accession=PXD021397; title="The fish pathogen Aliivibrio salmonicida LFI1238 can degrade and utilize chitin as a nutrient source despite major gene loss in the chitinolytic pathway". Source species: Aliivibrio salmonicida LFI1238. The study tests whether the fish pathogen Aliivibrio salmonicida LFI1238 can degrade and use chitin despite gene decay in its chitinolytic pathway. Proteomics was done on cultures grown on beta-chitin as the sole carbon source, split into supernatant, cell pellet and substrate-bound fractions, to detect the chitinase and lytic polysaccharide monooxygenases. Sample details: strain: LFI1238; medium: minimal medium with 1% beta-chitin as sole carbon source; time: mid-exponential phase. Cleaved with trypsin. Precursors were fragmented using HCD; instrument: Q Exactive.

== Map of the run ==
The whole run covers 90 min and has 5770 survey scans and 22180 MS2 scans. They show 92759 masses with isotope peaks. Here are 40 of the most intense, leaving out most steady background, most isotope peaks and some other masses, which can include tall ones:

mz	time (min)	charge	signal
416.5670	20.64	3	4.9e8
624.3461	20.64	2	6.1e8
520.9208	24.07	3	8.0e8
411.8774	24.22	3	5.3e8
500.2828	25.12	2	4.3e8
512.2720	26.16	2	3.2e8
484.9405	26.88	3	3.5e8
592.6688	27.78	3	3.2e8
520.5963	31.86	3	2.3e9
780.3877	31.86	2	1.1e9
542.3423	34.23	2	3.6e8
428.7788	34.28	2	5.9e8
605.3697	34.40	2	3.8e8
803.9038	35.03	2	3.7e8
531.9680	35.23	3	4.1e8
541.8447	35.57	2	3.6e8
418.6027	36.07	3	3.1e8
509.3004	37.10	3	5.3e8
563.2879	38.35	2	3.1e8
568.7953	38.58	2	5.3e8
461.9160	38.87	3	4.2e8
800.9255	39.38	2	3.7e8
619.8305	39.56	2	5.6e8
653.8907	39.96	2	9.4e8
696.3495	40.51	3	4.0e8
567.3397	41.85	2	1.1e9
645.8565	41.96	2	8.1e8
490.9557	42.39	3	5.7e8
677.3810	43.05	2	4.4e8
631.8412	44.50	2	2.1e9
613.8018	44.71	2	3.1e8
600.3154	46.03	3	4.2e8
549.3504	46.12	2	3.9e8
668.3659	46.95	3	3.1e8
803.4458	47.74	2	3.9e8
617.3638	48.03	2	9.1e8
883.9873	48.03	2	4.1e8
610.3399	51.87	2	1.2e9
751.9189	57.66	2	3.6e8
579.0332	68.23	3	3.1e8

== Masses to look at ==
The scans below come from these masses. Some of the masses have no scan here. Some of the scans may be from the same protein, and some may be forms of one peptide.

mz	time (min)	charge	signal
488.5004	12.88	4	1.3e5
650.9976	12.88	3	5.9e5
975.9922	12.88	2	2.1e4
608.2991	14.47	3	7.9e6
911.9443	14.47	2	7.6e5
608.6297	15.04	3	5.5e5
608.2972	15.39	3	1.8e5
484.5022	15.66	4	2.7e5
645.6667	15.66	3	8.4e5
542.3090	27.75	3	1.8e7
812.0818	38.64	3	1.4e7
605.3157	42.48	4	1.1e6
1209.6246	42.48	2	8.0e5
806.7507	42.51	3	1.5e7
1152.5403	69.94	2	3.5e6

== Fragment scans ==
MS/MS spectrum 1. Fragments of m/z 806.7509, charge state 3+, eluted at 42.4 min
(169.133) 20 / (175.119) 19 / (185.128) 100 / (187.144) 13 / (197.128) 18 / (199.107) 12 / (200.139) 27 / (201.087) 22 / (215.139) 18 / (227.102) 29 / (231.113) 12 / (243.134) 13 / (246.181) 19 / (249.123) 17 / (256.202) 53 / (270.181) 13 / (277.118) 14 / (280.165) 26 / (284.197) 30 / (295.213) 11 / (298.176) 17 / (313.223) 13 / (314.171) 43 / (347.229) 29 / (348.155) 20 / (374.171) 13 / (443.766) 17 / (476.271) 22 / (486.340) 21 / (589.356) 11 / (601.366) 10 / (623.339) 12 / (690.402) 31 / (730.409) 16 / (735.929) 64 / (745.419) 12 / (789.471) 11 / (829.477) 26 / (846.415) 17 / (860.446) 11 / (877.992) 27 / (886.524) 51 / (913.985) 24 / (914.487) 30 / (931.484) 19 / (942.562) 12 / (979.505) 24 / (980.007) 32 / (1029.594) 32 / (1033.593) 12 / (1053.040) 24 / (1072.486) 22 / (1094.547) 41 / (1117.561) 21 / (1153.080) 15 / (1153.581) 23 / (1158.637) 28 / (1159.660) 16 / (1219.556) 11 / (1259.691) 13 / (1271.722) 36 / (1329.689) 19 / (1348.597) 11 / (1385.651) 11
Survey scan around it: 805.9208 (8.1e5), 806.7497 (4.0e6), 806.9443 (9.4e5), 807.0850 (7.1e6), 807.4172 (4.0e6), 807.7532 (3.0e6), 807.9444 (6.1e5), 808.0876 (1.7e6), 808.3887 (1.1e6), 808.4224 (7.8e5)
Peak identities: 185.128 -> b2+, 246.181 -> y2+, 280.165 -> PVT-H2O internal, 298.176 -> PVT internal, 314.171 -> b3+, 347.229 -> y3+, 348.155 -> AEF internal, 374.171 -> PEF internal, 443.766 -> y8++, 476.271 -> y4+, 589.356 -> y5+, 690.402 -> y6+, 789.471 -> y7+, 886.524 -> y8+, 913.985 -> y16++, 914.487 -> y16++ isotope, 979.505 -> y17++, 980.007 -> y17++ isotope, 1033.593 -> y9+, 1053.040 -> y18++, 1117.561 -> y19++, 1153.080 -> y20++, 1153.581 -> y20++ isotope, 1259.691 -> y11+, 1385.651 -> b12+
Call: IAEFMANRPEPEFPVTIETVK [0.99]
Source protein: Multidrug transporter, HlyD family (VSAL_I0090, B6EP36)

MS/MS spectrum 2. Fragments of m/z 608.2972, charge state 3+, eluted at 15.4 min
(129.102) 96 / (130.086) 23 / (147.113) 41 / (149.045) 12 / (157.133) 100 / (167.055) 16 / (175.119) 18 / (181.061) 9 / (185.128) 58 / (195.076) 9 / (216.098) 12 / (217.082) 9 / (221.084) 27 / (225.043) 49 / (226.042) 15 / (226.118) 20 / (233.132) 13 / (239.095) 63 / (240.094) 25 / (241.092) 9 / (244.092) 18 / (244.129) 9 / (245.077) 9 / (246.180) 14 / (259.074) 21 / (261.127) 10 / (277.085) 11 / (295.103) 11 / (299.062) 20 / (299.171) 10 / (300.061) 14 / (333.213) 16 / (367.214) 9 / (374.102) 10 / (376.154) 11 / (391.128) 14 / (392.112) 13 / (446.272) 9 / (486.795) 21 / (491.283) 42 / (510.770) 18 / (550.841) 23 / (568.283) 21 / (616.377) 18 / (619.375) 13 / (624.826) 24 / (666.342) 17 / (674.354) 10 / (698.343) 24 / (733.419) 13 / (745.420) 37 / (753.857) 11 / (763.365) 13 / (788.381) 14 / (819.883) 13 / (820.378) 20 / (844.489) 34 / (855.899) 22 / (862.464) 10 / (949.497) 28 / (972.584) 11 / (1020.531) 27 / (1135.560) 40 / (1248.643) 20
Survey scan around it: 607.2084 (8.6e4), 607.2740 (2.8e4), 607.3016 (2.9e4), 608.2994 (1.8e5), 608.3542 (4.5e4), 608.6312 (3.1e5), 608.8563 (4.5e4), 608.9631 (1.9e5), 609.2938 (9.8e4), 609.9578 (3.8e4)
Peak identities: 129.102 -> y1-H2O+, 130.086 -> y1-NH3+, 147.113 -> y1+, 157.133 -> a2+, 185.128 -> b2+, 216.098 -> NE-CO internal, 217.082 -> SE internal, 233.132 -> M[Oxidation]L-CO internal, 244.092 -> NE internal, 246.180 -> y2+, 259.074 -> EM[Oxidation]-H2O internal, 261.127 -> M[Oxidation]L internal, 277.085 -> EM[Oxidation] internal, 299.171 -> b3+, 333.213 -> y3+, 367.214 -> y7++, 376.154 -> M[Oxidation]LD internal, 391.128 -> NEM[Oxidation] internal, 491.283 -> y5+, 510.770 -> y10++, 568.283 -> y11++, 619.375 -> y6+, 624.826 -> y12++, 666.342 -> y13-CH4SO++, 698.343 -> y13++, 733.419 -> y7+, 753.857 -> y14-H2O++, 819.883 -> y15++, 820.378 -> y15++ isotope, 862.464 -> y8+, 949.497 -> y9+, 1020.531 -> y10+, 1135.560 -> y11+, 1248.643 -> y12+
Call: LANEM[Oxidation]LDASENKGTSVK [0.90]
Source protein: Small ribosomal subunit protein uS7 (rpsG, B6EPR6)

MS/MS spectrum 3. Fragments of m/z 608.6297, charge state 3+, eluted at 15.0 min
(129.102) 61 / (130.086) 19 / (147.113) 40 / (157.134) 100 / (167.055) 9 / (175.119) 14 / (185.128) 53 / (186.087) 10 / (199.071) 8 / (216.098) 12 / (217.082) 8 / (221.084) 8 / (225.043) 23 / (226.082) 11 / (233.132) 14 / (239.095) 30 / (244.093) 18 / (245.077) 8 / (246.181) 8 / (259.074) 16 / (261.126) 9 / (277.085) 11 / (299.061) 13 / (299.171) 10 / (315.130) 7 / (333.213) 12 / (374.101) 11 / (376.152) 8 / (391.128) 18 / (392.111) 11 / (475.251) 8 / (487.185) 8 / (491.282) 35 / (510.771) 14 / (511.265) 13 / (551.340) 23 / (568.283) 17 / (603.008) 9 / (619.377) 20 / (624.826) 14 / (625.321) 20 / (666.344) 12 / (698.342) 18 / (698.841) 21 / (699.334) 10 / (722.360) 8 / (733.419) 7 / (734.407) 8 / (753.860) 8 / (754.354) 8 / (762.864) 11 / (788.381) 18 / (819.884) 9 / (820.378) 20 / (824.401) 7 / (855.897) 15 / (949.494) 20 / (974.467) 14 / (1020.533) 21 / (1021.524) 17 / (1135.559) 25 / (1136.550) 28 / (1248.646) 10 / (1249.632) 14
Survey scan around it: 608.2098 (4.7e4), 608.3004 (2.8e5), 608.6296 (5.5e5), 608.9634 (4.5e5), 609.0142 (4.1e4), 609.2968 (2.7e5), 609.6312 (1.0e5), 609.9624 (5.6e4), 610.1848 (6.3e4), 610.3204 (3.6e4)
Against scan 2, this peptide measures about 1.00 Da heavier. The peaks in common include scan 2's y9+, y10+, y10++, y11+, y11++, y12+, y12++ and y13++. Shifted by that mass, divided by the ion's charge: that scan's y15++ to 820.378.
Peak identities: 129.102 -> y1-H2O+, 130.086 -> y1-NH3+, 147.113 -> y1+, 157.134 -> a2+, 185.128 -> b2+, 199.071 -> SE-H2O internal, 216.098 -> EN-CO internal, 217.082 -> SE internal, 226.082 -> EN-H2O internal, 233.132 -> M[Oxidation]L-CO internal, 244.093 -> EN internal, 245.077 -> N[Deamidated]E internal, 246.181 -> y2+, 259.074 -> EM[Oxidation]-H2O internal, 261.126 -> M[Oxidation]L internal, 277.085 -> EM[Oxidation] internal, 333.213 -> y3+, 374.101 -> N[Deamidated]EM[Oxidation]-H2O internal, 376.152 -> M[Oxidation]LD internal, 392.111 -> N[Deamidated]EM[Oxidation] internal, 475.251 -> y9++, 491.282 -> y5+, 510.771 -> y10++, 568.283 -> y11++, 619.377 -> y6+, 624.826 -> y12++, 625.321 -> b6-CH4SO+, 666.344 -> y13-CH4SO++, 698.342 -> y13++, 698.841 -> y13++ isotope, 733.419 -> y7+, 753.860 -> y14-H2O++, 754.354 -> y14-NH3++, 762.864 -> y14++, 788.381 -> y15-CH4SO++, 820.378 -> y15++, 855.897 -> y16++, 949.494 -> y9+, 1020.533 -> y10+, 1135.559 -> y11+, 1248.646 -> y12+
Call: LAN[Deamidated]EM[Oxidation]LDASENKGTSVK [0.90]; or LANEM[Oxidation]LDASENKGTSVK picked at isotope +1 [0.05]
Deamidation and a 13C precursor both add about 1 Da.
Source protein: Small ribosomal subunit protein uS7 (rpsG, B6EPR6)

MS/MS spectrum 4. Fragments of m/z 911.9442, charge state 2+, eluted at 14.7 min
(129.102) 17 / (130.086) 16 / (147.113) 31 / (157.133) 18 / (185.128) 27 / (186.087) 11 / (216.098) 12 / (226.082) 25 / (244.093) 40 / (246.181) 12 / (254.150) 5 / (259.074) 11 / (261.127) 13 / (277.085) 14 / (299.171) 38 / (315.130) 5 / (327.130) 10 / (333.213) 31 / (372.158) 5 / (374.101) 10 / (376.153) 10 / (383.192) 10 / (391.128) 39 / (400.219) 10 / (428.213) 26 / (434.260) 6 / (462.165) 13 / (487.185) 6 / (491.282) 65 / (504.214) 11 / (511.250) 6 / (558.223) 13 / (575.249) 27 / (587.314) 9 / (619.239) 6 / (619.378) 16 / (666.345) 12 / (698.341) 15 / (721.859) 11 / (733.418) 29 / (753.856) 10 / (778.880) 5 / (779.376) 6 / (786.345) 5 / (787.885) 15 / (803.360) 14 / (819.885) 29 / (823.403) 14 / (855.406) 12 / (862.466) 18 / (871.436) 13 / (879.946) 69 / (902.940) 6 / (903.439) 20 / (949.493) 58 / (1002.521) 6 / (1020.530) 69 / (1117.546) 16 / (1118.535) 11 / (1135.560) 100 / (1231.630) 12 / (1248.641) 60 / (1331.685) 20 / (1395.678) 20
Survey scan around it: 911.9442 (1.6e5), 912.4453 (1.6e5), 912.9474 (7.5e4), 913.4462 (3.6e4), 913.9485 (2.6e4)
Same neutral mass as scan 2, at another charge. Recurring here: that scan's y7+, y8+, y9+, y10+, y11+, y12+, y13++ and y15++.
Peak identities: 129.102 -> y1-H2O+, 130.086 -> y1-NH3+, 147.113 -> y1+, 157.133 -> a2+, 185.128 -> b2+, 186.087 -> AN internal, 216.098 -> NE-CO internal, 226.082 -> NE-H2O internal, 244.093 -> NE internal, 246.181 -> y2+, 259.074 -> EM[Oxidation]-H2O internal, 261.127 -> M[Oxidation]L internal, 277.085 -> EM[Oxidation] internal, 299.171 -> b3+, 315.130 -> ANE internal, 333.213 -> y3+, 376.153 -> M[Oxidation]LD internal, 391.128 -> NEM[Oxidation] internal, 400.219 -> a4+, 428.213 -> b4+, 434.260 -> y4+, 462.165 -> ANEM[Oxidation] internal, 491.282 -> y5+, 504.214 -> NEM[Oxidation]L internal, 511.250 -> b5-CH4SO+, 558.223 -> b5-NH3+, 575.249 -> b5+, 619.378 -> y6+, 666.345 -> y13-CH4SO++, 698.341 -> y13++, 733.418 -> y7+, 753.856 -> y14-H2O++, 787.885 -> y15-CH4SO++, 803.360 -> b7+, 819.885 -> y15++, 823.403 -> y16-CH4SO++, 855.406 -> y16++, 862.466 -> y8+, 879.946 -> prec-CH4SO++, 902.940 -> prec-H2O++, 903.439 -> prec-NH3++, 949.493 -> y9+, 1002.521 -> y10-H2O+, 1020.530 -> y10+, 1117.546 -> y11-H2O+, 1118.535 -> y11-NH3+, 1135.560 -> y11+, 1248.641 -> y12+, 1331.685 -> y13-CH4SO+, 1395.678 -> y13+
Call: LANEM[Oxidation]LDASENKGTSVK [0.99]
Source protein: Small ribosomal subunit protein uS7 (rpsG, B6EPR6)

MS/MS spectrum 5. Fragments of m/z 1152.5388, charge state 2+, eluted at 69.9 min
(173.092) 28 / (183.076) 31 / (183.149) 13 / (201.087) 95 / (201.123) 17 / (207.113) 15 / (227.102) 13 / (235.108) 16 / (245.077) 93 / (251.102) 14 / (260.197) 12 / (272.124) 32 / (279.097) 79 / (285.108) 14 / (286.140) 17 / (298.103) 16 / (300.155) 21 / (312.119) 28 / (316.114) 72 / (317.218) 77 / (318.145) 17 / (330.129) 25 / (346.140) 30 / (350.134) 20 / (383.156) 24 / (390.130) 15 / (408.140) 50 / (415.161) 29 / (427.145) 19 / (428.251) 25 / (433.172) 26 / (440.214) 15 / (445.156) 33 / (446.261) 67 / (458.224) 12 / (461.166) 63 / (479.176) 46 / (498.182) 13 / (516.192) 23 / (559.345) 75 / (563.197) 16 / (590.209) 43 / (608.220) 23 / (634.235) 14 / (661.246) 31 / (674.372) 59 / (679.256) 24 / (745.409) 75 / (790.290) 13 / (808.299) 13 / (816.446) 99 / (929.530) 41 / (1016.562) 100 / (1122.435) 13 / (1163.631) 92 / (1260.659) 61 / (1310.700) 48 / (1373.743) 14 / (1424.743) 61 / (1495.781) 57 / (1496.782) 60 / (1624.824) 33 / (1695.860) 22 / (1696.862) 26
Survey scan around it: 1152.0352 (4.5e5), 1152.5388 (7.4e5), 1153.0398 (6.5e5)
Peak identities: 173.092 -> a2+, 183.076 -> b2-H2O+, 201.087 -> b2+, 201.123 -> SL internal, 207.113 -> AY-CO internal, 235.108 -> AY internal, 245.077 -> DE internal, 251.102 -> YD-CO internal, 260.197 -> y2+, 272.124 -> AEA internal, 279.097 -> YD internal, 298.103 -> DEA-H2O internal, 300.155 -> ADI internal, 312.119 -> EAE-H2O internal, 316.114 -> DEA internal, 317.218 -> y3+, 330.129 -> EAE internal, 346.140 -> b3-H2O+, 350.134 -> AYD internal, 390.130 -> YDE-H2O internal, 408.140 -> YDE internal, 428.251 -> y4-H2O+, 445.156 -> DEAE internal, 446.261 -> y4+, 461.166 -> b4-H2O+, 479.176 -> b4+, 559.345 -> y5+, 590.209 -> b5-H2O+, 608.220 -> b5+, 661.246 -> b6-H2O+, 674.372 -> y6+, 679.256 -> b6+, 745.409 -> y7+, 790.290 -> b7-H2O+, 808.299 -> b7+, 816.446 -> y8+, 929.530 -> y9+, 1016.562 -> y10+, 1122.435 -> b10-H2O+, 1163.631 -> y11+, 1310.700 -> y12+, 1424.743 -> y13+, 1495.781 -> y14+, 1496.782 -> y14+ isotope, 1624.824 -> y15+, 1695.860 -> y16+, 1696.862 -> y16+ isotope
Call: EAYDEAEANFFSLAADIEGLK picked at isotope +1 [0.99]
Source protein: Multidrug transporter, HlyD family (VSAL_I0090, B6EP36)

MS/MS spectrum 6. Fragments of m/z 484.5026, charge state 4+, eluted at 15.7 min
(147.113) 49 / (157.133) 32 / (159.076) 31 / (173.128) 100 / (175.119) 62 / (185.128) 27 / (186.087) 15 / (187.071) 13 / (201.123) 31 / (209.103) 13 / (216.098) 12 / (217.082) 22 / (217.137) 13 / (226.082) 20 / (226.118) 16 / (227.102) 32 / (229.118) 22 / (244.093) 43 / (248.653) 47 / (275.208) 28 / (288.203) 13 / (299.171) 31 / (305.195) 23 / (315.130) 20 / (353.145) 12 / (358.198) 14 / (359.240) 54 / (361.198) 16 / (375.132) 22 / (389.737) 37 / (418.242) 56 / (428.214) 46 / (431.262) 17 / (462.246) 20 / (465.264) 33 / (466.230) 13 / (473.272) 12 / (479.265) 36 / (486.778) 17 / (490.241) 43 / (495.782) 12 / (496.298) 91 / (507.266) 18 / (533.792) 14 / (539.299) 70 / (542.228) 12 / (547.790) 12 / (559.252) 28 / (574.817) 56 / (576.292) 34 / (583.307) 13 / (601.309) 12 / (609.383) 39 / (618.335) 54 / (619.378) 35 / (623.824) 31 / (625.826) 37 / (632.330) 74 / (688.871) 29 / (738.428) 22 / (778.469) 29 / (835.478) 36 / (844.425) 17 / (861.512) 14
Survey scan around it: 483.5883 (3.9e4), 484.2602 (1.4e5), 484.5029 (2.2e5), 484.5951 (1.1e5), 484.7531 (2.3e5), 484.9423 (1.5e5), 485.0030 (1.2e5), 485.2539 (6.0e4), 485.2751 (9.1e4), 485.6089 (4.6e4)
Relative to scan 4, this peptide measures about 112.11 Da heavier. Recurring here: scan 4's b2+, b3+, b4+ and y1+.
Peak identities: 147.113 -> y1+, 157.133 -> a2+, 185.128 -> b2+, 275.208 -> y2+, 299.171 -> b3+, 315.130 -> ANE internal, 375.132 -> NEM internal, 428.214 -> b4+, 431.262 -> y8++, 486.778 -> y9-H2O++, 495.782 -> y9++, 539.299 -> y10++, 542.228 -> b5-NH3+, 559.252 -> b5+, 574.817 -> y11++, 619.378 -> y6+, 632.330 -> y12++, 688.871 -> y13++, 861.512 -> y8+
Call: LANEMLDASENKGTSVKK [0.99]
Source protein: Small ribosomal subunit protein uS7 (rpsG, B6EPR6)
Probably mixed in: RGFEKPEIHAIR (3+), giving 175.119 -> y1+, 288.203 -> y2+, 359.240 -> y3+, 361.198 -> b3+, 490.241 -> b4+, 496.298 -> y4+, 609.383 -> y5+, 618.335 -> b5+, 738.428 -> y6+, 835.478 -> y7+, 844.425 -> b7+

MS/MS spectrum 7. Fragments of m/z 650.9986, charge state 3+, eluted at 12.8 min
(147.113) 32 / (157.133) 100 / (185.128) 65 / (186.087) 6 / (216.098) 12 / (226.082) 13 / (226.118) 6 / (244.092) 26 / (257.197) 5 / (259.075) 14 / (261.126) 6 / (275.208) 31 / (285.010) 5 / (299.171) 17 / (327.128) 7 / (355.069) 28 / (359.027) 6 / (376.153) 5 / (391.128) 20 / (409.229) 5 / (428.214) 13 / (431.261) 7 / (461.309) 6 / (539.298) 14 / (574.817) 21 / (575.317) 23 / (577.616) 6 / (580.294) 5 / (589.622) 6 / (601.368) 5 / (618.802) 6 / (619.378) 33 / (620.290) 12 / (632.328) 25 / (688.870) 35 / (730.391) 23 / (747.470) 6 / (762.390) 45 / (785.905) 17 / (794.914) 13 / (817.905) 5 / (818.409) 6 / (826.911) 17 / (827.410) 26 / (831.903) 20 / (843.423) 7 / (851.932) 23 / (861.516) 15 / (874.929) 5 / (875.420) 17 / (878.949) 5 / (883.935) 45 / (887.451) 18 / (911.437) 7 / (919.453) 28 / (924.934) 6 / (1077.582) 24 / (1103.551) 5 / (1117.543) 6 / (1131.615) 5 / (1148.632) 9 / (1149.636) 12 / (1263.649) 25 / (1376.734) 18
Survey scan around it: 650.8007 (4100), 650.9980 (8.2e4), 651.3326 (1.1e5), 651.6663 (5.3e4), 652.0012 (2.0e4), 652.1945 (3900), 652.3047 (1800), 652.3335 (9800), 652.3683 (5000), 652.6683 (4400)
Compared with scan 6, the neutral mass is about 15.99 Da heavier. Shared peaks include that scan's y2+, y6+, y8+, y8++, y10++, y11++, y12++ and y13++.
Peak identities: 147.113 -> y1+, 157.133 -> a2+, 185.128 -> b2+, 186.087 -> AN internal, 216.098 -> NE-CO internal, 226.082 -> NE-H2O internal, 244.092 -> NE internal, 257.197 -> y2-H2O+, 261.126 -> M[Oxidation]L internal, 275.208 -> y2+, 299.171 -> b3+, 376.153 -> M[Oxidation]LD internal, 391.128 -> NEM[Oxidation] internal, 428.214 -> b4+, 431.261 -> y8++, 461.309 -> y4+, 539.298 -> y10++, 574.817 -> y11++, 575.317 -> y11++ isotope, 589.622 -> y16+++, 601.368 -> y6-H2O+, 619.378 -> y6+, 632.328 -> y12++, 688.870 -> y13++, 730.391 -> y14-CH4SO++, 747.470 -> y7+, 762.390 -> y14++, 794.914 -> y15-CH4SO++, 817.905 -> y15-H2O++, 818.409 -> y15-H2O++ isotope, 826.911 -> y15++, 827.410 -> y15++ isotope, 851.932 -> y16-CH4SO++, 861.516 -> y8+, 874.929 -> y16-H2O++, 875.420 -> y16-NH3++, 883.935 -> y16++, 887.451 -> y17-CH4SO++, 919.453 -> y17++, 1077.582 -> y10+, 1148.632 -> y11+, 1149.636 -> y11+ isotope, 1263.649 -> y12+, 1376.734 -> y13+
Call: LANEM[Oxidation]LDASENKGTSVKK [0.99]
Source protein: Small ribosomal subunit protein uS7 (rpsG, B6EPR6)

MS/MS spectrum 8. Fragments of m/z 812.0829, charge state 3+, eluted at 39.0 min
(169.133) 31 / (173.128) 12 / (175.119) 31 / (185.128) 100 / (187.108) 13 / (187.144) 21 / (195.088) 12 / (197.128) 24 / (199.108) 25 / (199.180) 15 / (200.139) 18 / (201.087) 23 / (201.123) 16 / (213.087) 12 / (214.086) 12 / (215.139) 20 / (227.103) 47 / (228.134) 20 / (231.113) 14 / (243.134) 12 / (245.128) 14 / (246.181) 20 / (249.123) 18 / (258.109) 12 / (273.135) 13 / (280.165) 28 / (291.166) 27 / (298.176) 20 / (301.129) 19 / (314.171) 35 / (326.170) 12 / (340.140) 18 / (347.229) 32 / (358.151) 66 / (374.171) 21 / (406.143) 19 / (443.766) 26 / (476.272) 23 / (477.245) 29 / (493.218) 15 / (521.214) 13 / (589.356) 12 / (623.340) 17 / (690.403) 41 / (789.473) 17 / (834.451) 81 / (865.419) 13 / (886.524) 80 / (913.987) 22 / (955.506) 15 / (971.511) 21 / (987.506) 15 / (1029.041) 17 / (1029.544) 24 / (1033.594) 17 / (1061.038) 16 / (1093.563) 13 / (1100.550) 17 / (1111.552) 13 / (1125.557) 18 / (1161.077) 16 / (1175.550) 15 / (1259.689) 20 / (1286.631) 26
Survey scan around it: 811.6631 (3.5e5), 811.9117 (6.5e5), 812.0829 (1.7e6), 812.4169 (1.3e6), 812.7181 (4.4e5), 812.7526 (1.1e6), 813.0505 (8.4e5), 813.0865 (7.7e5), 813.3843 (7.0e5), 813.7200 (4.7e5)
Compared with scan 1, the neutral mass is about 16.00 Da heavier. The peaks in common include scan 1's y5+, y6+, y7+, y8+, y8++, y9+, y11+ and y16++. Moved by the same mass, divided by the ion's charge: that scan's y17++ to 987.506, y18++ to 1061.038, y19++ to 1125.557, y20++ to 1161.077.
Peak identities: 185.128 -> b2+, 246.181 -> y2+, 280.165 -> PVT-H2O internal, 298.176 -> PVT internal, 314.171 -> b3+, 347.229 -> y3+, 374.171 -> PEF internal, 443.766 -> y8++, 476.272 -> y4+, 589.356 -> y5+, 690.403 -> y6+, 789.473 -> y7+, 886.524 -> y8+, 913.987 -> y16++, 955.506 -> y17-CH4SO++, 987.506 -> y17++, 1029.041 -> y18-CH4SO++, 1029.544 -> y18-CH4SO++ isotope, 1033.594 -> y9+, 1061.038 -> y18++, 1093.563 -> y19-CH4SO++, 1111.552 -> b10-CH4SO+, 1125.557 -> y19++, 1161.077 -> y20++, 1175.550 -> b10+, 1259.689 -> y11+
Call: IAEFM[Oxidation]ANRPEPEFPVTIETVK [0.99]
Source protein: Multidrug transporter, HlyD family (VSAL_I0090, B6EP36)
Probably mixed in: YGHYSVAGESVWEHPFLWGSK (3+), giving 291.166 -> y3+, 358.151 -> b3+, 477.245 -> y4+, 521.214 -> b4+, 834.451 -> y7+, 971.511 -> y8+, 1100.550 -> y9+, 1286.631 -> y10+

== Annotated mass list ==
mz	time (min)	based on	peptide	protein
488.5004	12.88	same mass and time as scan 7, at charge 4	LANEM[Oxidation]LDASENKGTSVKK	rpsG
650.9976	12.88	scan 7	LANEM[Oxidation]LDASENKGTSVKK	rpsG
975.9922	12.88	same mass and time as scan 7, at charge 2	LANEM[Oxidation]LDASENKGTSVKK	rpsG
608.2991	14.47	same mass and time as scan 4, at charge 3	LANEM[Oxidation]LDASENKGTSVK	rpsG
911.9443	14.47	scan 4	LANEM[Oxidation]LDASENKGTSVK	rpsG
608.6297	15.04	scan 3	LAN[Deamidated]EM[Oxidation]LDASENKGTSVK	rpsG
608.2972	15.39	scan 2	LANEM[Oxidation]LDASENKGTSVK	rpsG
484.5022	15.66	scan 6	LANEMLDASENKGTSVKK	rpsG
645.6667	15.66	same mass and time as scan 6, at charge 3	LANEMLDASENKGTSVKK	rpsG
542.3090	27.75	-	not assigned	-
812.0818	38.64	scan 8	IAEFM[Oxidation]ANRPEPEFPVTIETVK	Multidrug transporter, HlyD family (B6EP36)
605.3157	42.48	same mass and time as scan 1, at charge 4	IAEFMANRPEPEFPVTIETVK	Multidrug transporter, HlyD family (B6EP36)
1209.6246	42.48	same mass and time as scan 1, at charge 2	IAEFMANRPEPEFPVTIETVK	Multidrug transporter, HlyD family (B6EP36)
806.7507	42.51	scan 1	IAEFMANRPEPEFPVTIETVK	Multidrug transporter, HlyD family (B6EP36)
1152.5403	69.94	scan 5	EAYDEAEANFFSLAADIEGLK picked at isotope +1	Multidrug transporter, HlyD family (B6EP36)

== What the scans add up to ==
- Scans 1, 5 and 8: 2 peptides of Multidrug transporter, HlyD family (VSAL_I0090, B6EP36). These scans cover residues 30-50 and 138-158 of its 368 residues.
- Scans 2, 3, 4, 6 and 7: 2 peptides of Small ribosomal subunit protein uS7 (rpsG, B6EPR6). These scans cover residues 120-137 of its 156 residues.